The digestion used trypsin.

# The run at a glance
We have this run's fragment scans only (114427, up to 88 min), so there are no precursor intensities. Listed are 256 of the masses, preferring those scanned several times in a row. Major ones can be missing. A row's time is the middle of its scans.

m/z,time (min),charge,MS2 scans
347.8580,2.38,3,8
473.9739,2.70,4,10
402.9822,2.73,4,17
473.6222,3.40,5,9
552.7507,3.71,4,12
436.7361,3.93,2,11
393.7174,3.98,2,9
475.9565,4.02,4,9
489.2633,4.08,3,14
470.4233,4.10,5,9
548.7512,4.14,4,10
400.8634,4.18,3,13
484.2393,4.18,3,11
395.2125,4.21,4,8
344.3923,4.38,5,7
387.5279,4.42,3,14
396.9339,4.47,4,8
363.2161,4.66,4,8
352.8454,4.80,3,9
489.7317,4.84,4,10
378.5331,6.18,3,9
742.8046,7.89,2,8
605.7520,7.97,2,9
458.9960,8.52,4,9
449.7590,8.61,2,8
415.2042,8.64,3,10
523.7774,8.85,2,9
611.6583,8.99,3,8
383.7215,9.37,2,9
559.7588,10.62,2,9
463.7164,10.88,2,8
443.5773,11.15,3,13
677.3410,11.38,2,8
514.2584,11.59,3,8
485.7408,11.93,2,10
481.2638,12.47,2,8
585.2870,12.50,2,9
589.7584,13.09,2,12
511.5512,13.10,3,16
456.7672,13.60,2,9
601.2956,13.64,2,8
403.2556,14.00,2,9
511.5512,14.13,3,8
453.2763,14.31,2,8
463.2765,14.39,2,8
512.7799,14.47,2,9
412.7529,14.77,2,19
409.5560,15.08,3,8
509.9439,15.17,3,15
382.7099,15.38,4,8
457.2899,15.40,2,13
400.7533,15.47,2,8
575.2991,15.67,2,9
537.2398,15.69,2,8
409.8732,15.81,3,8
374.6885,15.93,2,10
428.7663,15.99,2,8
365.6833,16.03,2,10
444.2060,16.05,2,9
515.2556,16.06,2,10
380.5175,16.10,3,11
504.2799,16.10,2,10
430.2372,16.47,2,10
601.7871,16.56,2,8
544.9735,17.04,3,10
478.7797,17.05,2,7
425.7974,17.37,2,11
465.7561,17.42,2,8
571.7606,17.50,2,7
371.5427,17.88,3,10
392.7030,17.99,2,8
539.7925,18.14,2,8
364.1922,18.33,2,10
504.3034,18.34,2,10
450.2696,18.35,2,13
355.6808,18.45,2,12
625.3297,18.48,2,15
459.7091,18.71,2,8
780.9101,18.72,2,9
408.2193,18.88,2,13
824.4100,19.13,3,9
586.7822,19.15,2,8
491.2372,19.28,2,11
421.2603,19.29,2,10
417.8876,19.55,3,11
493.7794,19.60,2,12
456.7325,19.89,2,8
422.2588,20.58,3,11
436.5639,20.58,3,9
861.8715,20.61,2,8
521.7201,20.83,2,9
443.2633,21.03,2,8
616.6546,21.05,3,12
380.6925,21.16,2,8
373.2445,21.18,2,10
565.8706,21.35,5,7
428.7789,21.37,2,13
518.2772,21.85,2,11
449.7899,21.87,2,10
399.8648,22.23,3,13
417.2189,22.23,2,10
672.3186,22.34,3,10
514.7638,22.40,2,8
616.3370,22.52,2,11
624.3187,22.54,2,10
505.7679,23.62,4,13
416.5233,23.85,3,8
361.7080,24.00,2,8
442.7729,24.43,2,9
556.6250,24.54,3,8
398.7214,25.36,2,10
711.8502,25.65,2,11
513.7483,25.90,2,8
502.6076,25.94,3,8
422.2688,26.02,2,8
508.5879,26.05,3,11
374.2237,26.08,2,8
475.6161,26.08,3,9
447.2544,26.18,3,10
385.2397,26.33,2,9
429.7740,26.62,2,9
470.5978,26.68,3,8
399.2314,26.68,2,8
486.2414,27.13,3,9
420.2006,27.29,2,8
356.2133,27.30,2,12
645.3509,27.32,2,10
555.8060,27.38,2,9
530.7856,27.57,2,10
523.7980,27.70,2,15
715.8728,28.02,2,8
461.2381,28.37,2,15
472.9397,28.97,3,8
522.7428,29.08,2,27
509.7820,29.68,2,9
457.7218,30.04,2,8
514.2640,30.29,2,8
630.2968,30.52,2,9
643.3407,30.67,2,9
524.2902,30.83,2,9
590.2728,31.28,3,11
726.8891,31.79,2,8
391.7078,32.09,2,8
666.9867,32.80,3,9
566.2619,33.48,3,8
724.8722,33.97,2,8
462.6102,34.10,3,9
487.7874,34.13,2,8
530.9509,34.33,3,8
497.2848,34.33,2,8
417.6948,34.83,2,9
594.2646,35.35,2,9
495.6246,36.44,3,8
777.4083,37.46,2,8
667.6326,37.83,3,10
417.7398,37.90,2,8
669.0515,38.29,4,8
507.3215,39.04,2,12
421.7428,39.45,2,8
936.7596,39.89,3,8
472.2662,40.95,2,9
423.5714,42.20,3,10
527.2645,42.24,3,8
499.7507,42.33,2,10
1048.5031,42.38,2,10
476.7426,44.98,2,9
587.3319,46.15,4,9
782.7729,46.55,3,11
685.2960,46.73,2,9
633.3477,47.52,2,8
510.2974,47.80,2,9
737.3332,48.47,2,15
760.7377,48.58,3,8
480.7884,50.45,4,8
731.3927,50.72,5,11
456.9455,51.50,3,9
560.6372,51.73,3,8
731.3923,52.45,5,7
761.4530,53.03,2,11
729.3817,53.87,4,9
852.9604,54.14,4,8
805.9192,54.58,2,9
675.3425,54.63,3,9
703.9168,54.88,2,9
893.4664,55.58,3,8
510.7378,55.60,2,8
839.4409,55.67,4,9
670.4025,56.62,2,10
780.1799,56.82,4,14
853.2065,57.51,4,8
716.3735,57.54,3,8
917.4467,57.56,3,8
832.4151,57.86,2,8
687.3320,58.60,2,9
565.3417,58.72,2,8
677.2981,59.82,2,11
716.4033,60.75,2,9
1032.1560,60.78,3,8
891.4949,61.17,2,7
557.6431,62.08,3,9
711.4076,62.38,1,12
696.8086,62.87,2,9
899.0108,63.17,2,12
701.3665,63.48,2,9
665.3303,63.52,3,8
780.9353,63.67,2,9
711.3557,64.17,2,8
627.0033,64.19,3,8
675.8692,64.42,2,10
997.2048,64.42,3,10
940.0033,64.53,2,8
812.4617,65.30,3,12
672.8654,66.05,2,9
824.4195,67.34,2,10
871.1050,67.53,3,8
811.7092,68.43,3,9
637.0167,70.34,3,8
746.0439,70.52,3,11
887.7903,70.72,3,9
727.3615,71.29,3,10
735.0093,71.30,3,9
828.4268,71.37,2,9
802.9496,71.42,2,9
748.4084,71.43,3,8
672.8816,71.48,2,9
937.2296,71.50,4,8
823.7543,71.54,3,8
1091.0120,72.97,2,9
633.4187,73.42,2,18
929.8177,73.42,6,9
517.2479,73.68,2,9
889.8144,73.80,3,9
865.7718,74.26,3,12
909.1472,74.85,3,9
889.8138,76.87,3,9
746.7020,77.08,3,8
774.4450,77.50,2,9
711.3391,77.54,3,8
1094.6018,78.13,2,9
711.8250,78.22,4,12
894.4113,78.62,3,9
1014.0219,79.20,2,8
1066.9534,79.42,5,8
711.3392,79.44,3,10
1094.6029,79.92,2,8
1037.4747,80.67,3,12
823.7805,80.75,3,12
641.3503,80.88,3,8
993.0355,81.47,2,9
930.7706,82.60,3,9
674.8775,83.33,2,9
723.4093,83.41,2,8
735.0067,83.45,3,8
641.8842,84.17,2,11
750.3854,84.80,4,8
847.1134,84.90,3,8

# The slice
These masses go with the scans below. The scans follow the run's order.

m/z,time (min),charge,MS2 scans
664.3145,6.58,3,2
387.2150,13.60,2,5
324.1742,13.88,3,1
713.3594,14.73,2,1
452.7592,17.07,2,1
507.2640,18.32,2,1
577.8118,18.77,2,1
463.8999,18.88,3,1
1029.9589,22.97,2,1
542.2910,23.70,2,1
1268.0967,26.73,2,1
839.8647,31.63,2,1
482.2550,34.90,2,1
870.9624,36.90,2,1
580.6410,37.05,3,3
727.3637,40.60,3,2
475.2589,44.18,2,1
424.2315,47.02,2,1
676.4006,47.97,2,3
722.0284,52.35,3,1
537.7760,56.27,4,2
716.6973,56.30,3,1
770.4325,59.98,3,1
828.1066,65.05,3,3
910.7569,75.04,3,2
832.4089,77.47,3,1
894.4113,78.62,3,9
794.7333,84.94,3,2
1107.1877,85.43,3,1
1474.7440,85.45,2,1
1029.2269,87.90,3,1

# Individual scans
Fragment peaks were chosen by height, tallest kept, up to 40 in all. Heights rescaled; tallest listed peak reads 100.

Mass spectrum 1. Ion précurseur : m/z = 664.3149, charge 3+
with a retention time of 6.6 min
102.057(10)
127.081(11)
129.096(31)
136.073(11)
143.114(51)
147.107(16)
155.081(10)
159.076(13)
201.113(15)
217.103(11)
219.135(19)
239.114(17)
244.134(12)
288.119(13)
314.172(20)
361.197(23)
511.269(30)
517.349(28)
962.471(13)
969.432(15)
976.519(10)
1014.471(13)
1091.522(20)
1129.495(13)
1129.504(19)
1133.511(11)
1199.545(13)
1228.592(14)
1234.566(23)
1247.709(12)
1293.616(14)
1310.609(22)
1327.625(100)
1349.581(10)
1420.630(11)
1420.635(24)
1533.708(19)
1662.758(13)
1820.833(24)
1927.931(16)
Top candidate: AVSAEIADTSSNSDENRPK - 0.90
Assignments:
- y(10), 1133.51
- y(11), 1234.57
- y(12), 1349.58
- y(13), 1420.63
- y(14), 1533.71
- y(15), 1662.76
- y(17), 1820.83
- b(11)-H2O, 1014.47
- b(12)-NH3, 1129.50

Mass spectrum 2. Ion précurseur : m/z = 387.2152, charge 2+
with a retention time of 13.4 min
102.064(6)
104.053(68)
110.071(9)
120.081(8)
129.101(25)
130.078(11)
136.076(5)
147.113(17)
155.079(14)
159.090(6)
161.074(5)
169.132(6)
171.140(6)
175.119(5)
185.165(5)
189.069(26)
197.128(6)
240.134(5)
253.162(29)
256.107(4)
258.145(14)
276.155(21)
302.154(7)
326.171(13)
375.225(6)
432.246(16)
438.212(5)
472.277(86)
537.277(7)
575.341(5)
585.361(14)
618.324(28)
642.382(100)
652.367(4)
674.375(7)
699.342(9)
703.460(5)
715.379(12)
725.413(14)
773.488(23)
Top candidate: MGLPVEK - 0.99
Assignments:
- y(1), 147.11
- y(2), 276.16
- y(3), 375.23
- y(4), 472.28
- y(5), 585.36
- y(6), 642.38
- b(2), 189.07
- b(3), 302.15
- y(1)-H2O, 129.10
- y(2)-H2O, 258.15
- a(2), 161.07
- int PV-CO, 169.13
- int PV, 197.13
- int PVE, 326.17
- Imm-M, 104.05

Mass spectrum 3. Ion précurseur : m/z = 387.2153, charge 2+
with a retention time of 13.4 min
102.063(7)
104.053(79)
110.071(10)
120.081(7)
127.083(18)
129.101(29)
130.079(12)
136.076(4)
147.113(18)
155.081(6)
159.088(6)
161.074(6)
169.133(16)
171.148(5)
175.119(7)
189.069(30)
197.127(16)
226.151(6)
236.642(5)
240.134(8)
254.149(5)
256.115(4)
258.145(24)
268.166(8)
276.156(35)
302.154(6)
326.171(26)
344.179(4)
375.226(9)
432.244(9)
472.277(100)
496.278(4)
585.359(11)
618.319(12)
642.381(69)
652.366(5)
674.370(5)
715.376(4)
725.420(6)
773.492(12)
Same precursor as scan 2 and at about the same time. Shared peaks include that scan's b(2), b(3), y(1), y(2), y(3), y(4), y(5) and y(6).
Top candidate: MGLPVEK - 0.99
Assignments:
- y(1), 147.11
- y(2), 276.16
- y(3), 375.23
- y(4), 472.28
- y(4) 2+, 236.64
- y(5), 585.36
- y(6), 642.38
- b(2), 189.07
- b(3), 302.15
- y(1)-H2O, 129.10
- y(2)-H2O, 258.15
- a(2), 161.07
- int PV-CO, 169.13
- int PV, 197.13
- int GLP, 268.17
- int PVE, 326.17
- Imm-M, 104.05

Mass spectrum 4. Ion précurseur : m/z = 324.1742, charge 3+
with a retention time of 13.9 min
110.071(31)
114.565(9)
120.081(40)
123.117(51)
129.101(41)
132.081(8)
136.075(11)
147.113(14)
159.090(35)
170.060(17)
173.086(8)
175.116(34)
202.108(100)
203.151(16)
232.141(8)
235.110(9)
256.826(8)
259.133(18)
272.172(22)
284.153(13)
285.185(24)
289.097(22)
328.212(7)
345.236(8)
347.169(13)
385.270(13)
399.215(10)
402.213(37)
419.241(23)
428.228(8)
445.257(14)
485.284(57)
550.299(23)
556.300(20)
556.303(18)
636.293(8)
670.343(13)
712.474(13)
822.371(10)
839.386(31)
Top candidate: IWNHFPR isolated at M+1 - 0.99
Assignments:
- y(2), 272.17
- y(3), 419.24
- y(4), 556.30
- y(5), 670.34
- y(3)-NH3, 402.21
- Imm-H, 110.07
- Imm-F, 120.08
- Imm-W, 159.09

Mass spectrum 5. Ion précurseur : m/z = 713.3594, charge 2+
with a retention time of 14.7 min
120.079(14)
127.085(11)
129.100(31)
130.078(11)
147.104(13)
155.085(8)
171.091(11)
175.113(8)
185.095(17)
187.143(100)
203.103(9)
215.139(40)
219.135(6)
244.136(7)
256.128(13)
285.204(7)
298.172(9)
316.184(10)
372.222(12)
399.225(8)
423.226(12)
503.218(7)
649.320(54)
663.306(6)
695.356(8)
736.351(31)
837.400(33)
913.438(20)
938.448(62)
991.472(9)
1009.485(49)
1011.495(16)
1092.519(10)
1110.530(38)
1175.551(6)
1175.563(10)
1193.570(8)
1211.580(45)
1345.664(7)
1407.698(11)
Top candidate: TLTTATTSPEFEK - 0.99
Assignments:
- y(3), 423.23
- y(5), 649.32
- y(6), 736.35
- y(7), 837.40
- y(8), 938.45
- y(9), 1009.49
- y(10), 1110.53
- y(11), 1211.58
- b(2), 215.14
- b(3), 316.18
- y(9)-H2O, 991.47
- y(10)-H2O, 1092.52
- y(11)-H2O, 1193.57
- b(4)-H2O, 399.23
- a(2), 187.14
- int TT, 203.10
- int PEFE, 503.22
- Imm-F, 120.08

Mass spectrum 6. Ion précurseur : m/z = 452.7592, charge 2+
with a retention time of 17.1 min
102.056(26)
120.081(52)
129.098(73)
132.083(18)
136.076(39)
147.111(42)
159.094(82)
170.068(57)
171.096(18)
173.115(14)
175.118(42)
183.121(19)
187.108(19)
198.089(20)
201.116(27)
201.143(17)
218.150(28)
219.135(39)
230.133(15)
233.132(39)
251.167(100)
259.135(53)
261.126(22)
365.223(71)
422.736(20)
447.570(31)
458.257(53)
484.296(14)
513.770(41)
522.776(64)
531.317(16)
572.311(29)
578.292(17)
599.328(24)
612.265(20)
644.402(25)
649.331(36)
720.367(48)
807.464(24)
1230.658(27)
Top candidate: PYILAEAK - 0.80; else something unlisted - 0.20
Assignments:
- y(1), 147.11
- y(2), 218.15
- y(5), 531.32
- y(6), 644.40
- y(7), 807.46
- b(2), 261.13
- a(2), 233.13
- Imm-E, 102.06
- Imm-Y, 136.08

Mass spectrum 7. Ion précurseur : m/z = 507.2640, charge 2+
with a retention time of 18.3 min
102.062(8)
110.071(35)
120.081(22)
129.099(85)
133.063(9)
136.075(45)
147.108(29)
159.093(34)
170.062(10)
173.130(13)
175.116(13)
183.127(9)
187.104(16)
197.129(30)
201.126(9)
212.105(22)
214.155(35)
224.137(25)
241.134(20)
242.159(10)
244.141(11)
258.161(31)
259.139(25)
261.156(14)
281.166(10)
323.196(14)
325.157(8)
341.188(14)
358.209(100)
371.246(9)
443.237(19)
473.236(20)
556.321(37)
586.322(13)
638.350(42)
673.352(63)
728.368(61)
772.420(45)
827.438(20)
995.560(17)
Top candidate: WVGDLPNGR - 0.85; else something unlisted - 0.15
Assignments:
- y(1), 175.12
- y(4), 443.24
- y(5), 556.32
- y(7), 728.37
- y(8), 827.44
- a(2), 258.16
- Imm-W, 159.09
Further peaks fit a co-eluting peptide: QLVSLDPNK (2+), giving y(2) 261.16, y(3) 358.21, y(4) 473.24, y(5) 586.32, y(6) 673.35, y(7) 772.42

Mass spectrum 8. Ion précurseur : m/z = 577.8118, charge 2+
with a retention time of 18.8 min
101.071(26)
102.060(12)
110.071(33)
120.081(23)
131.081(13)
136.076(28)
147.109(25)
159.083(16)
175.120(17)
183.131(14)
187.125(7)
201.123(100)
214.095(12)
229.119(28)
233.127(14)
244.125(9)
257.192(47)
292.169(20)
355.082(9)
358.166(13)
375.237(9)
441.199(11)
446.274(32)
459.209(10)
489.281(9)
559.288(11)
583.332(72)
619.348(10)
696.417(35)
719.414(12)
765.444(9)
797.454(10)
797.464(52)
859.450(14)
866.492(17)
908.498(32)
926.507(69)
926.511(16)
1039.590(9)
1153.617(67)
Top candidate: DIETLHALSR - 0.99
Assignments:
- y(1), 175.12
- y(3), 375.24
- y(4), 446.27
- y(5), 583.33
- y(5) 2+, 292.17
- y(6), 696.42
- y(7), 797.46
- y(8), 926.51
- y(9), 1039.59
- b(2), 229.12
- b(3), 358.17
- b(4), 459.21
- y(8)-H2O, 908.50
- b(4)-H2O, 441.20
- a(2), 201.12
- Imm-H, 110.07

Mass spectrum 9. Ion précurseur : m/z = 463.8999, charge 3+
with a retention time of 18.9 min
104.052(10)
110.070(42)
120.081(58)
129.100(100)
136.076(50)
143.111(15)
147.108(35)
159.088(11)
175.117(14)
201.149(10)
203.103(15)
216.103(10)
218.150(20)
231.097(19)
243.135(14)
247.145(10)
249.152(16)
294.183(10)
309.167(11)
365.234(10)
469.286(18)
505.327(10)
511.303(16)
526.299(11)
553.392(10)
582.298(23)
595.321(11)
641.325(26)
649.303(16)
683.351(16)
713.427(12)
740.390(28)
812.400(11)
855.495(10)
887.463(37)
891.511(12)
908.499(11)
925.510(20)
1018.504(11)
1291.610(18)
Top candidate: VGNTMFVDEHLK - 0.55; else LGNAM(ox)FVDEHLK - 0.35
The evidence is split between these peptides.
Assignments for the first candidate:
- y(4), 526.30
- y(5), 641.33
- y(6), 740.39
- y(7), 887.46
- y(8), 1018.50
- a(2), 129.10
- int FV, 247.15
- Imm-M, 104.05
- Imm-H, 110.07
- Imm-F, 120.08

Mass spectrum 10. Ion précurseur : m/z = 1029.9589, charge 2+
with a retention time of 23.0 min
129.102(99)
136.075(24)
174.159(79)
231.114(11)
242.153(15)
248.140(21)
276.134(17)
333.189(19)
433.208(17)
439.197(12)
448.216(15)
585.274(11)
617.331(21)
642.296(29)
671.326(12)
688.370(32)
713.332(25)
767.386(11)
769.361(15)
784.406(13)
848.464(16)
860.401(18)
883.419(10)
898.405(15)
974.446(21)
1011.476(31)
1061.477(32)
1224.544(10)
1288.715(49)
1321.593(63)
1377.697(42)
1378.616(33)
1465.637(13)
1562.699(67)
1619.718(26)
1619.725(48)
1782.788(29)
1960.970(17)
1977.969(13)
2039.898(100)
Top candidate: QFYGPSGPYSNFAGHDASR isolated at M+1 - 0.99
Assignments:
- y(3), 333.19
- y(4), 448.22
- y(5), 585.27
- y(6), 642.30
- y(7), 713.33
- y(8), 860.40
- y(9), 974.45
- y(10), 1061.48
- y(11), 1224.54
- y(12), 1321.59
- y(13), 1378.62
- y(14), 1465.64
- y(15), 1562.70
- y(16), 1619.72
- y(17), 1782.79
- b(2), 276.13
- b(3), 439.20
- a(2), 248.14
- Imm-Y, 136.08

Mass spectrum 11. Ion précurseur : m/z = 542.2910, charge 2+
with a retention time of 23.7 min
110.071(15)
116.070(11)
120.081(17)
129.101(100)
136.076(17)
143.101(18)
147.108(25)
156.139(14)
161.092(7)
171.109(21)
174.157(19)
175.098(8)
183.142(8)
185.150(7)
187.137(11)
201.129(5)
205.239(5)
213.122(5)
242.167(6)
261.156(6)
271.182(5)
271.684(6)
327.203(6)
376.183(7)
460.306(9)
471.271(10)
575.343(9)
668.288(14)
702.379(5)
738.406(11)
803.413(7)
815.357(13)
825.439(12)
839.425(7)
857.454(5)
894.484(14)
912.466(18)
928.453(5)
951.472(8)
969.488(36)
Top candidate: LGSSYDSLIK isolated at M+1 - 0.99
Assignments:
- y(4), 460.31
- y(5), 575.34
- y(6), 738.41
- y(7), 825.44
- y(8), 912.47
- y(9), 969.49
- y(1)-H2O, 129.10
- y(9)-H2O, 951.47
- Imm-Y, 136.08

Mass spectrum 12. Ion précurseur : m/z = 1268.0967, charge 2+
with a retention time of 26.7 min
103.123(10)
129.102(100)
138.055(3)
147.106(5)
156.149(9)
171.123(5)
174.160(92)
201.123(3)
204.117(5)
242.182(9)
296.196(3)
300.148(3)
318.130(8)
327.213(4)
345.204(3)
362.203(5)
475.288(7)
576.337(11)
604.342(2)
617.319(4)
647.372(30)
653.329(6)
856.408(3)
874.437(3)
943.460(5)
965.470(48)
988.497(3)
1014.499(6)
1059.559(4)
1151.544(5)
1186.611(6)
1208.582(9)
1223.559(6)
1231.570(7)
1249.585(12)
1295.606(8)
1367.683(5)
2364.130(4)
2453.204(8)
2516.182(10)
Top candidate: unknown

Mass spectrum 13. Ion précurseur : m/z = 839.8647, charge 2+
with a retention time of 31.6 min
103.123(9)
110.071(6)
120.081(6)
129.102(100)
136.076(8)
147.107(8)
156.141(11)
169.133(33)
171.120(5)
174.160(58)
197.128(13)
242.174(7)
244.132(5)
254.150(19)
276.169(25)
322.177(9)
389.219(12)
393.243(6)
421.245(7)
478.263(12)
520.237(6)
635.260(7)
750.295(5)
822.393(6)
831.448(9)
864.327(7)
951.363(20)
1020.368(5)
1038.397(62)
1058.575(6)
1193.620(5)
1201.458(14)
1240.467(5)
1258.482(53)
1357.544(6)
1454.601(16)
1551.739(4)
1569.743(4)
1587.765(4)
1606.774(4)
Top candidate: Q(-nh3)IPVGYSSNDDEDTR - 0.75; else something unlisted - 0.25
Assignments:
- y(2), 276.17
- y(4), 520.24
- y(5), 635.26
- y(6), 750.30
- y(7), 864.33
- y(8), 951.36
- y(9), 1038.40
- y(10), 1201.46
- y(11), 1258.48
- y(12), 1357.54
- y(13), 1454.60
- b(3), 322.18
- b(4), 421.25
- b(5), 478.26
- y(11)-H2O, 1240.47
- a(2), 197.13
- int PVG, 254.15
- Imm-Y, 136.08

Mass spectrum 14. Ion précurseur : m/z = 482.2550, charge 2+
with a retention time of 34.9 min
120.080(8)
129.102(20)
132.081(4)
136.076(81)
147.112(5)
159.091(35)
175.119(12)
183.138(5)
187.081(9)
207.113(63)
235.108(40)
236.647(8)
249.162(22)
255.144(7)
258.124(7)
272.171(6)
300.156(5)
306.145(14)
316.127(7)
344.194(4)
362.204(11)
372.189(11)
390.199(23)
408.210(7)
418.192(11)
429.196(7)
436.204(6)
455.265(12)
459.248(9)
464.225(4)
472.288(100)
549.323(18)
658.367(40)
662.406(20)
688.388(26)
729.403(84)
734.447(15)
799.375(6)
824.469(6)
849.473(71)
Top candidate: AYAWPLSR - 0.99
Assignments:
- y(1), 175.12
- y(4), 472.29
- y(4) 2+, 236.65
- y(5), 658.37
- y(6), 729.40
- b(2), 235.11
- b(3), 306.15
- y(4)-NH3, 455.27
- a(2), 207.11
- int AW, 258.12
- Imm-Y, 136.08
- Imm-W, 159.09

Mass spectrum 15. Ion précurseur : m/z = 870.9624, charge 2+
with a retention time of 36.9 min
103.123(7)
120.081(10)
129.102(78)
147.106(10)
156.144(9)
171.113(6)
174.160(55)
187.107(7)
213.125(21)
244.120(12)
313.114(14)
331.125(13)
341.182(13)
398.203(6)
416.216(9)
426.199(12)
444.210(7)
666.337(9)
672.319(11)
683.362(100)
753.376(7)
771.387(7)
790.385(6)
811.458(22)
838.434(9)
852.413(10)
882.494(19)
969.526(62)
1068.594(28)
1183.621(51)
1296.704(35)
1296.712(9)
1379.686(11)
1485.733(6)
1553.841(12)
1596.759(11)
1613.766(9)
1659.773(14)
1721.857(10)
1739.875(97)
Top candidate: ADGSILDVSAKPPAGWR isolated at M+1 - 0.99
Assignments:
- y(6), 683.36
- y(7), 811.46
- y(8), 882.49
- y(9), 969.53
- y(10), 1068.59
- y(11), 1183.62
- y(12), 1296.70
- y(15), 1553.84
- b(4), 331.13
- b(5), 444.21
- b(7), 672.32
- b(8), 771.39
- y(6)-NH3, 666.34
- b(4)-H2O, 313.11
- b(5)-H2O, 426.20
- b(8)-H2O, 753.38
- a(5), 416.22
- int VS, 187.11

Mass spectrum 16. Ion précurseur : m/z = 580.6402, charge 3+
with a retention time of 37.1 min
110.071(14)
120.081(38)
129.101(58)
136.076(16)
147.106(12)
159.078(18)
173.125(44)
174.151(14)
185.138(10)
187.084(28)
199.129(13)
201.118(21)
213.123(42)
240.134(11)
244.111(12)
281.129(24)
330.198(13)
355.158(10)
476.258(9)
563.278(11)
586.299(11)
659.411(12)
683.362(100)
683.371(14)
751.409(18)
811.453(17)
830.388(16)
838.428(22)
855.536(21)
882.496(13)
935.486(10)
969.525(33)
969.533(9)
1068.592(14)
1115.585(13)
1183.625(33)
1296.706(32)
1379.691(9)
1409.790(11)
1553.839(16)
Top candidate: ADGSILDVSAKPPAGWR - 0.99
Assignments:
- y(6), 683.36
- y(7), 811.45
- y(8), 882.50
- y(9), 969.53
- y(10), 1068.59
- y(11), 1183.63
- y(12), 1296.71
- y(13), 1409.79
- y(15), 1553.84
- y(9)-H2O 2+, 476.26
- a(2), 159.08

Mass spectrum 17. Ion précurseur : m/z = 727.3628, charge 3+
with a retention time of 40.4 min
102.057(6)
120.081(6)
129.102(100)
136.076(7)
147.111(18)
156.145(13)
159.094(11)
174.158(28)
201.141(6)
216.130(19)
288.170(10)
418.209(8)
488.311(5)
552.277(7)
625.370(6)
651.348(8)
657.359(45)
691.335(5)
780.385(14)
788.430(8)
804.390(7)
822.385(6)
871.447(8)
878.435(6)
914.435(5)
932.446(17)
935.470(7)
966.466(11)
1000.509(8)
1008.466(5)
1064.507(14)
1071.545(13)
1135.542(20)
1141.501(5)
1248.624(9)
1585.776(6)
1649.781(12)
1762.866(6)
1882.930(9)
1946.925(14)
Top candidate: SKW(ox)LSGEQLAEM(ox)YHELVK - 0.90
Assignments:
- y(1), 147.11
- y(4), 488.31
- y(5), 625.37
- y(6), 788.43
- y(7), 935.47
- y(8), 1064.51
- y(9), 1135.54
- y(10), 1248.62
- y(14), 1649.78
- y(15), 1762.87
- b(2), 216.13
- b(3), 418.21
- b(7), 804.39
- b(8), 932.45
- y(1)-H2O, 129.10
- y(8)-CH4SO, 1000.51
- y(9)-CH4SO, 1071.55
- y(14)-CH4SO, 1585.78
- y(16)-H2O, 1946.93
- b(8)-H2O, 914.44
- b(17)-H2O 2+, 1008.47
- Imm-Y, 136.08
- Imm-W, 159.09

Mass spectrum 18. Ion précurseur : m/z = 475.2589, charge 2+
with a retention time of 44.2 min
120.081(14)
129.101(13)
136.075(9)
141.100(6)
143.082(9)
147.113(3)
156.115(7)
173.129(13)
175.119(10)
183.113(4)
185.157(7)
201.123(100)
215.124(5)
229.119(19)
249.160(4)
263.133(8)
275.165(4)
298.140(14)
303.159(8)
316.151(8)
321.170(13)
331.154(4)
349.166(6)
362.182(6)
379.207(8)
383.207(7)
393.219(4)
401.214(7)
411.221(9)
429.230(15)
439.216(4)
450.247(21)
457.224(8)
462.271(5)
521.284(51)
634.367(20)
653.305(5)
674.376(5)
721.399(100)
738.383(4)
Top candidate: DISLAAFGR - 0.95
Assignments:
- y(1), 175.12
- y(3), 379.21
- y(4), 450.25
- y(5), 521.28
- y(6), 634.37
- y(7), 721.40
- b(2), 229.12
- b(3), 316.15
- b(4), 429.23
- y(3)-NH3, 362.18
- b(3)-H2O, 298.14
- b(4)-H2O, 411.22
- a(2), 201.12
- int AA, 143.08
- Imm-F, 120.08

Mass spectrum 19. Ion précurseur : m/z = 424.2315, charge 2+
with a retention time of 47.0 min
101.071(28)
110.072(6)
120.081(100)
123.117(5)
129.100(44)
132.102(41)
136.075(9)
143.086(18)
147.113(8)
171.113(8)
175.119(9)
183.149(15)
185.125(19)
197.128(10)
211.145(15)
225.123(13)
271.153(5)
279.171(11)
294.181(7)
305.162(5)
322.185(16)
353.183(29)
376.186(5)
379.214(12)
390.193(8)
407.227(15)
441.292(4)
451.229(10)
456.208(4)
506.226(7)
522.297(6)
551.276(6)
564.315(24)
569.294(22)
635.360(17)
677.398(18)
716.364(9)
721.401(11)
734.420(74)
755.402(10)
Top candidate: DDKPLFL - 0.80; else something unlisted - 0.20
Assignments:
- y(1), 132.10
- y(2), 279.17
- b(4), 456.21
- b(5), 569.29
- b(6), 716.36
- Imm-F, 120.08

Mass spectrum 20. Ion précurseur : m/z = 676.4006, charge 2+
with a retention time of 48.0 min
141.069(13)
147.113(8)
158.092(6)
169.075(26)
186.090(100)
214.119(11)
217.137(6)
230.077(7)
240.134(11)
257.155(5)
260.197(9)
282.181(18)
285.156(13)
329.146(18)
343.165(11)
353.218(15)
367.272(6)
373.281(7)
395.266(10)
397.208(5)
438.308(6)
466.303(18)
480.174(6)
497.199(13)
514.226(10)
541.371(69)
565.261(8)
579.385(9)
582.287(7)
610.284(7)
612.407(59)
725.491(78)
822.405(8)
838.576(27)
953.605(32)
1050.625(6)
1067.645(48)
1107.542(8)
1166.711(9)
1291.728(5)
Top candidate: ANVNDIIAPALIK - 0.99
Assignments:
- y(1), 147.11
- y(2), 260.20
- y(3), 373.28
- y(5), 541.37
- y(6), 612.41
- y(7), 725.49
- y(8), 838.58
- y(9), 953.61
- y(10), 1067.65
- y(11), 1166.71
- b(2), 186.09
- b(3), 285.16
- b(5), 514.23
- y(10)-NH3, 1050.63
- b(5)-NH3, 497.20
- b(6)-NH3, 610.28
- a(2), 158.09
- int NV, 214.12
- int ND, 230.08
- int APA, 240.13
- int IAP, 282.18
- int VND, 329.15
- int IAPA, 353.22
- int IIAP, 395.27

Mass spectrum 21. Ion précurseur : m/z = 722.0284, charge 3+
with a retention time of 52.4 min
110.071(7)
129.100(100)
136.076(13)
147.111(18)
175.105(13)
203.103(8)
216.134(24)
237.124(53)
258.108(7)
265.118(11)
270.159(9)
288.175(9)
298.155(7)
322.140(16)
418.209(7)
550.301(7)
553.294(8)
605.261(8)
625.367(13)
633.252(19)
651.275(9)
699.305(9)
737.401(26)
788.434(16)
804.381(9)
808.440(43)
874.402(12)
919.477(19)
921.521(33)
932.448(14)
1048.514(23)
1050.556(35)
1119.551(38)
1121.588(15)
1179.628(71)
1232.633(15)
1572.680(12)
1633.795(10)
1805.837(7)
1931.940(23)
Compared with scan 17, this peptide measures about 16.00 Da lighter. Recurring here: that scan's b(2), b(3), b(7), b(8), y(1), y(5) and y(6). Moved by the same mass: scan 17's y(7) to 919.48, y(8) to 1048.51, y(9) to 1119.55, y(10) to 1232.63, y(14) to 1633.80.
Top candidate: SKW(ox)LSGEQLAEMYHELVK - 0.90
Assignments:
- y(1), 147.11
- y(5), 625.37
- y(6), 788.43
- y(7), 919.48
- y(8), 1048.51
- y(9), 1119.55
- y(10), 1232.63
- y(14), 1633.80
- b(2), 216.13
- b(3), 418.21
- b(7), 804.38
- b(8), 932.45
- b(15), 1805.84
- y(16)-NH3, 1931.94
- Imm-H, 110.07
- Imm-Y, 136.08

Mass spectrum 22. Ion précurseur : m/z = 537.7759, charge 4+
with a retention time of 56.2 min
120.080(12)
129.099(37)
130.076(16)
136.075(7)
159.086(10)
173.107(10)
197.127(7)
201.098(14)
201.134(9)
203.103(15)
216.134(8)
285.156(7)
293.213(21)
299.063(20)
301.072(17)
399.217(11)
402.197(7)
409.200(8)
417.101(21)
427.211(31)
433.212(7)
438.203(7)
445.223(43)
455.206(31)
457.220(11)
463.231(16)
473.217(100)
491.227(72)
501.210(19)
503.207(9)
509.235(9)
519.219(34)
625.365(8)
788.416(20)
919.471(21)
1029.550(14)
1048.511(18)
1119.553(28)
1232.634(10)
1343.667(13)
Relative to scan 21, the neutral mass is about 15.99 Da lighter. Recurring here: that scan's b(2), y(5), y(7), y(8), y(9) and y(10).
Top candidate: SKWLSGEQLAEMYHELVK - 0.90
Assignments:
- y(5), 625.37
- y(7), 919.47
- y(8), 1048.51
- y(9), 1119.55
- y(10), 1232.63
- b(2), 216.13
- b(9), 1029.55
- y(11)-NH3, 1343.67
- Imm-Y, 136.08

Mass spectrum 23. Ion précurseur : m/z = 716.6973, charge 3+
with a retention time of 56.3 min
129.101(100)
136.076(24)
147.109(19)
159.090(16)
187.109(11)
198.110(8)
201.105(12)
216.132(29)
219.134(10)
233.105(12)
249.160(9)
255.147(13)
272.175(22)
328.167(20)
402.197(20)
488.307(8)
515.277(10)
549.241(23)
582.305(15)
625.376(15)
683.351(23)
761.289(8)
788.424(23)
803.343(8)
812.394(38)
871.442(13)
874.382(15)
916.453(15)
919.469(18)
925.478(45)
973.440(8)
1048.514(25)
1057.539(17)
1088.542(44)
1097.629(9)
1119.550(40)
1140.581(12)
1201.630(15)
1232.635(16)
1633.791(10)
The same neutral mass as scan 22, in a different charge state and at about the same time. Recurring here: that scan's b(2), y(7), y(8), y(9) and y(10).
Top candidate: SKWLSGEQLAEMYHELVK - 0.99
Assignments:
- y(4), 488.31
- y(6), 788.42
- y(7), 919.47
- y(8), 1048.51
- y(9), 1119.55
- y(10), 1232.64
- y(14), 1633.79
- b(2), 216.13
- b(8), 916.45
- b(9) 2+, 515.28
- y(1)-H2O, 129.10
- Imm-Y, 136.08
- Imm-W, 159.09

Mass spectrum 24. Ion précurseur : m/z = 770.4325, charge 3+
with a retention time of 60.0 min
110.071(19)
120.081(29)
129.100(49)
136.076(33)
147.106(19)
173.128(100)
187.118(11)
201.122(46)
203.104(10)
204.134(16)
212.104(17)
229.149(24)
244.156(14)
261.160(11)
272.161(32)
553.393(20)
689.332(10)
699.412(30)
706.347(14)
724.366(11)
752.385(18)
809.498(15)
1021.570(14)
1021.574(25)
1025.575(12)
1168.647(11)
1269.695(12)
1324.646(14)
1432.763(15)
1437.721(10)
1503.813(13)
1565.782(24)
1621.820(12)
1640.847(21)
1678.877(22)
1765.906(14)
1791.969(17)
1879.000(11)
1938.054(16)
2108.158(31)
Top candidate: SIAVALLHAYTFPDHELLIGK isolated at M+1 - 0.99
Assignments:
- y(2), 204.13
- y(7), 809.50
- y(9), 1021.57
- y(10), 1168.65
- y(11), 1269.70
- y(12), 1432.76
- y(13), 1503.81
- y(13) 2+, 752.39
- y(14), 1640.85
- y(17), 1938.05
- y(19), 2108.16
- b(2), 201.12
- b(3), 272.16
- b(16), 1765.91
- b(17), 1879.00
- b(10)-H2O, 1021.57
- a(2), 173.13
- Imm-H, 110.07
- Imm-F, 120.08
- Imm-Y, 136.08

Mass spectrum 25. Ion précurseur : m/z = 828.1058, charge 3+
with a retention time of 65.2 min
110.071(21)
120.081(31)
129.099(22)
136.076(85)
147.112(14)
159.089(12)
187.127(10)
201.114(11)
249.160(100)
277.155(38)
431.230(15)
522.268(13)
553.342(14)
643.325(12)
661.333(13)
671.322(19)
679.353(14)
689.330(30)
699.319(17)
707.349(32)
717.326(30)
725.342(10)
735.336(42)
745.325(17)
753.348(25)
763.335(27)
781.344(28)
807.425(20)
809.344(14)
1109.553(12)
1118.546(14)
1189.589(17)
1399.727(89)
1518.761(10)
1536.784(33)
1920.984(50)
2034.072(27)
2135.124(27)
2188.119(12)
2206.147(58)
Top candidate: YIATIGVEVHPLAFYTNFGEIK - 0.90
Assignments:
- y(1), 147.11
- y(9), 1118.55
- y(10), 1189.59
- y(12), 1399.73
- y(13), 1536.78
- y(17), 1920.98
- y(18), 2034.07
- y(19), 2135.12
- y(20), 2206.15
- b(2), 277.16
- y(11)-NH3 2+, 643.33
- y(13)-H2O, 1518.76
- b(4)-H2O, 431.23
- a(2), 249.16
- Imm-H, 110.07
- Imm-F, 120.08
- Imm-Y, 136.08

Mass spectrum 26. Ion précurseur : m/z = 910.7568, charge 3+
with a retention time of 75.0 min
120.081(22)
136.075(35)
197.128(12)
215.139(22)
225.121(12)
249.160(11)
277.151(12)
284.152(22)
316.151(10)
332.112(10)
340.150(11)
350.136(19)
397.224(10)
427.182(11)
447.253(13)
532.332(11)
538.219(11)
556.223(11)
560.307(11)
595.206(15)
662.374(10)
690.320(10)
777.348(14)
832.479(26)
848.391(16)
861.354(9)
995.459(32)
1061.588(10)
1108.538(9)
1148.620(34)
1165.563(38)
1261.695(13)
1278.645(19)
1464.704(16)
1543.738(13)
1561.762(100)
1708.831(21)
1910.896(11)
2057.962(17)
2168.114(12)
Top candidate: ELDSEVFSDFPGELGIFASHYENK - 0.99
Assignments:
- y(5), 690.32
- y(6), 777.35
- y(7), 848.39
- y(8), 995.46
- y(9), 1108.54
- y(10), 1165.56
- y(11), 1278.65
- y(13), 1464.70
- y(14), 1561.76
- y(15), 1708.83
- y(17), 1910.90
- y(18), 2057.96
- y(14)-H2O, 1543.74
- b(2)-H2O, 225.12
- b(3)-H2O, 340.15
- b(4)-H2O, 427.18
- b(5)-H2O, 556.22
- a(2), 215.14
- int LDS, 316.15
- int FSD, 350.14
- Imm-F, 120.08
- Imm-Y, 136.08

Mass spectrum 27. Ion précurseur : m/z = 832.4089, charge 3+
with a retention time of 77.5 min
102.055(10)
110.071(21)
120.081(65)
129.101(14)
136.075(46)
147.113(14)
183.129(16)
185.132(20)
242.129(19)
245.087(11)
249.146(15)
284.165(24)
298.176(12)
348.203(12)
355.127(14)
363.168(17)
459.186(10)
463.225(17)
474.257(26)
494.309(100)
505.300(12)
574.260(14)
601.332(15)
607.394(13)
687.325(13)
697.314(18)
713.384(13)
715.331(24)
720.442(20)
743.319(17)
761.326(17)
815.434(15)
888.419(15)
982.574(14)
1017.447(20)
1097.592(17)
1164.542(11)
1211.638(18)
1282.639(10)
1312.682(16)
Top candidate: QAYIDSLDEFTNDFDLIPLHK isolated at M+1 - 0.90
Assignments:
- y(1), 147.11
- y(4), 494.31
- y(5), 607.39
- y(8), 982.57
- y(9), 1097.59
- y(10), 1211.64
- y(11), 1312.68
- b(3), 363.17
- y(1)-H2O, 129.10
- b(5)-NH3, 574.26
- b(8)-H2O, 888.42
- b(9)-H2O, 1017.45
- int PLH, 348.20
- Imm-E, 102.06
- Imm-H, 110.07
- Imm-F, 120.08
- Imm-Y, 136.08

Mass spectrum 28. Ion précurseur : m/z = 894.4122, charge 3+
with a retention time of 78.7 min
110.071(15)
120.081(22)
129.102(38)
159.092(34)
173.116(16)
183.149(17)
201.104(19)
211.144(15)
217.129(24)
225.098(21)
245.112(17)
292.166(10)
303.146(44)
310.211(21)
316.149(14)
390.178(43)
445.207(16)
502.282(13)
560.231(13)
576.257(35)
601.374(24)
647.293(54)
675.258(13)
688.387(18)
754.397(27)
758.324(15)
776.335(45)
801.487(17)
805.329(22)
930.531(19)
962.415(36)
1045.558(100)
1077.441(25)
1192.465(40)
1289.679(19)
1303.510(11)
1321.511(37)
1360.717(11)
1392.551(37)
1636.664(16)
Top candidate: KYPIVSIEDPFAEDDWEAWSHF - 0.99
Assignments:
- y(2), 303.15
- y(3), 390.18
- y(4), 576.26
- y(5), 647.29
- y(6), 776.34
- y(7), 962.42
- y(8), 1077.44
- y(9), 1192.47
- y(10), 1321.51
- y(11), 1392.55
- y(13), 1636.66
- b(2), 292.17
- b(5), 601.37
- b(7), 801.49
- b(8), 930.53
- b(9), 1045.56
- b(11), 1289.68
- b(12), 1360.72
- y(6)-H2O, 758.32
- y(10)-H2O, 1303.51
- int PI-CO, 183.15
- int PI, 211.14
- int SH, 225.10
- int PIV, 310.21
- int PFAE, 445.21
- int PFAEDD, 675.26
- Imm-H, 110.07
- Imm-F, 120.08
- Imm-W, 159.09

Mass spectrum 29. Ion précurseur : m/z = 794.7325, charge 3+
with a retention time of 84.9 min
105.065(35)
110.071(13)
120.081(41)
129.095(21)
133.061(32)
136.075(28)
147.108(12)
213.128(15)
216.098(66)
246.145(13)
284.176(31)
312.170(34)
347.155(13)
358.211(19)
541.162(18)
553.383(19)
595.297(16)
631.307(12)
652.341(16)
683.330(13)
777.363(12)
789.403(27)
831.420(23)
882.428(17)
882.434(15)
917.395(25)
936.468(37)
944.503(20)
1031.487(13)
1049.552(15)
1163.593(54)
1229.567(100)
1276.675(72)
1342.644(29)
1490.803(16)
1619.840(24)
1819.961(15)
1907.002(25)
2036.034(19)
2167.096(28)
Top candidate: SQMESSIETIINIFHQYSVR - 0.99
Assignments:
- y(5), 652.34
- y(6), 789.40
- y(7), 936.47
- y(8), 1049.55
- y(9), 1163.59
- y(10), 1276.68
- y(12), 1490.80
- y(13), 1619.84
- y(15), 1819.96
- y(16), 1907.00
- y(17), 2036.03
- y(18), 2167.10
- b(2), 216.10
- Imm-H, 110.07
- Imm-F, 120.08
- Imm-Y, 136.08

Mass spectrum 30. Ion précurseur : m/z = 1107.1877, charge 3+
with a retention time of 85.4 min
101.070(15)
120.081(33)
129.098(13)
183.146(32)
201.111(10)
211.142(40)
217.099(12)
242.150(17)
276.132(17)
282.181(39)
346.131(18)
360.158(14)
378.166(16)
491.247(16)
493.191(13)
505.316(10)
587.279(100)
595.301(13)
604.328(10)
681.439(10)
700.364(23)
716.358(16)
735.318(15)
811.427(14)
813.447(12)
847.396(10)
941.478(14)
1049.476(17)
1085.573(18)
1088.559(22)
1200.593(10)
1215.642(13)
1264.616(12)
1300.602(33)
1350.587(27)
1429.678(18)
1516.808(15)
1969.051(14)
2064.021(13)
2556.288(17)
Top candidate: DTEFIELYDNFISTTVNDDGSQLLPEGER isolated at M+2 - 0.85; else something unlisted - 0.15
Assignments:
- y(5), 587.28
- y(6), 700.36
- y(7), 813.45
- y(10), 1085.57
- y(11), 1200.59
- y(13), 1429.68
- b(3), 346.13
- b(4), 493.19
- b(6), 735.32
- int TEF-H2O, 360.16
- int TEF, 378.17
- Imm-Q, 101.07
- Imm-F, 120.08

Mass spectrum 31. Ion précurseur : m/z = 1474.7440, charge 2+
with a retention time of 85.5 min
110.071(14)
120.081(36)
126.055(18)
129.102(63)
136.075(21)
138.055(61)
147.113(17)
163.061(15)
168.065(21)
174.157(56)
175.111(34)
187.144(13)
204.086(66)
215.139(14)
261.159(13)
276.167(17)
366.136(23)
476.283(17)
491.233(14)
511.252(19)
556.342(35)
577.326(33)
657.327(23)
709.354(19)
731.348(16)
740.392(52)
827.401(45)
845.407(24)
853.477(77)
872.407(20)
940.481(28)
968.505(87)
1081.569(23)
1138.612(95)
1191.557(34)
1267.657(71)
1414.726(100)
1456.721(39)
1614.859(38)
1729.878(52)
Top candidate: TLSSSAQTSIEIDSLFEGIDLYTSITR isolated at M+1 - 0.99
Assignments:
- y(2), 276.17
- y(4), 476.28
- y(5), 577.33
- y(6), 740.39
- y(7), 853.48
- y(8), 968.51
- y(10), 1138.61
- y(11), 1267.66
- y(12), 1414.73
- y(14), 1614.86
- y(15), 1729.88
- b(2), 215.14
- b(7)-H2O, 657.33
- b(9)-H2O, 845.41
- a(2), 187.14
- int LF, 261.16
- Imm-F, 120.08
- Imm-Y, 136.08

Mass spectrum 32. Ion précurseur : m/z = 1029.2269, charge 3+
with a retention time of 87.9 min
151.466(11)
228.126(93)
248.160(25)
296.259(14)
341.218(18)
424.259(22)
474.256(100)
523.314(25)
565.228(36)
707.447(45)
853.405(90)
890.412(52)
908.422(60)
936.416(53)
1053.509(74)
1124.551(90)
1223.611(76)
Top candidate: LNIPINVVALINDTTGTLVASLYTDPETK - 0.90
Assignments:
- y(2), 248.16
- y(4), 474.26
- y(9), 1053.51
- y(10), 1124.55
- y(11), 1223.61
- b(3), 341.22

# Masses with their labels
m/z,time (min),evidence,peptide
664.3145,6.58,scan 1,AVSAEIADTSSNSDENRPK
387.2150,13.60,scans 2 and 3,MGLPVEK
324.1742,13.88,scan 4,IWNHFPR isolated at M+1
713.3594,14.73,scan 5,TLTTATTSPEFEK
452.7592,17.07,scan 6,PYILAEAK (uncertain)
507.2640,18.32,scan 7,WVGDLPNGR
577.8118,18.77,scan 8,DIETLHALSR
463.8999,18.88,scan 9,VGNTMFVDEHLK (uncertain)
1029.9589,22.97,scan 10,QFYGPSGPYSNFAGHDASR isolated at M+1
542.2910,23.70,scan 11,LGSSYDSLIK isolated at M+1
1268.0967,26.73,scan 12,no label
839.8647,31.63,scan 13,Q(-nh3)IPVGYSSNDDEDTR (uncertain)
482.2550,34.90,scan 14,AYAWPLSR
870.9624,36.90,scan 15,ADGSILDVSAKPPAGWR isolated at M+1
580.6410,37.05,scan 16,ADGSILDVSAKPPAGWR
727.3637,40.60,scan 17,SKW(ox)LSGEQLAEM(ox)YHELVK
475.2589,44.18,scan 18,DISLAAFGR
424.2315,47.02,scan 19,DDKPLFL (uncertain)
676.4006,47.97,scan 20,ANVNDIIAPALIK
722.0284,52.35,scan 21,SKW(ox)LSGEQLAEMYHELVK
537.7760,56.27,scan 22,SKWLSGEQLAEMYHELVK
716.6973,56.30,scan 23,SKWLSGEQLAEMYHELVK
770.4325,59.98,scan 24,SIAVALLHAYTFPDHELLIGK isolated at M+1
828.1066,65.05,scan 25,YIATIGVEVHPLAFYTNFGEIK
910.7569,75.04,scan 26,ELDSEVFSDFPGELGIFASHYENK
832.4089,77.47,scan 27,QAYIDSLDEFTNDFDLIPLHK isolated at M+1
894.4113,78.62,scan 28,KYPIVSIEDPFAEDDWEAWSHF
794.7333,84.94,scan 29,SQMESSIETIINIFHQYSVR
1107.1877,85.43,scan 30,DTEFIELYDNFISTTVNDDGSQLLPEGER isolated at M+2
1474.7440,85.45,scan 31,TLSSSAQTSIEIDSLFEGIDLYTSITR isolated at M+1
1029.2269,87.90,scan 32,LNIPINVVALINDTTGTLVASLYTDPETK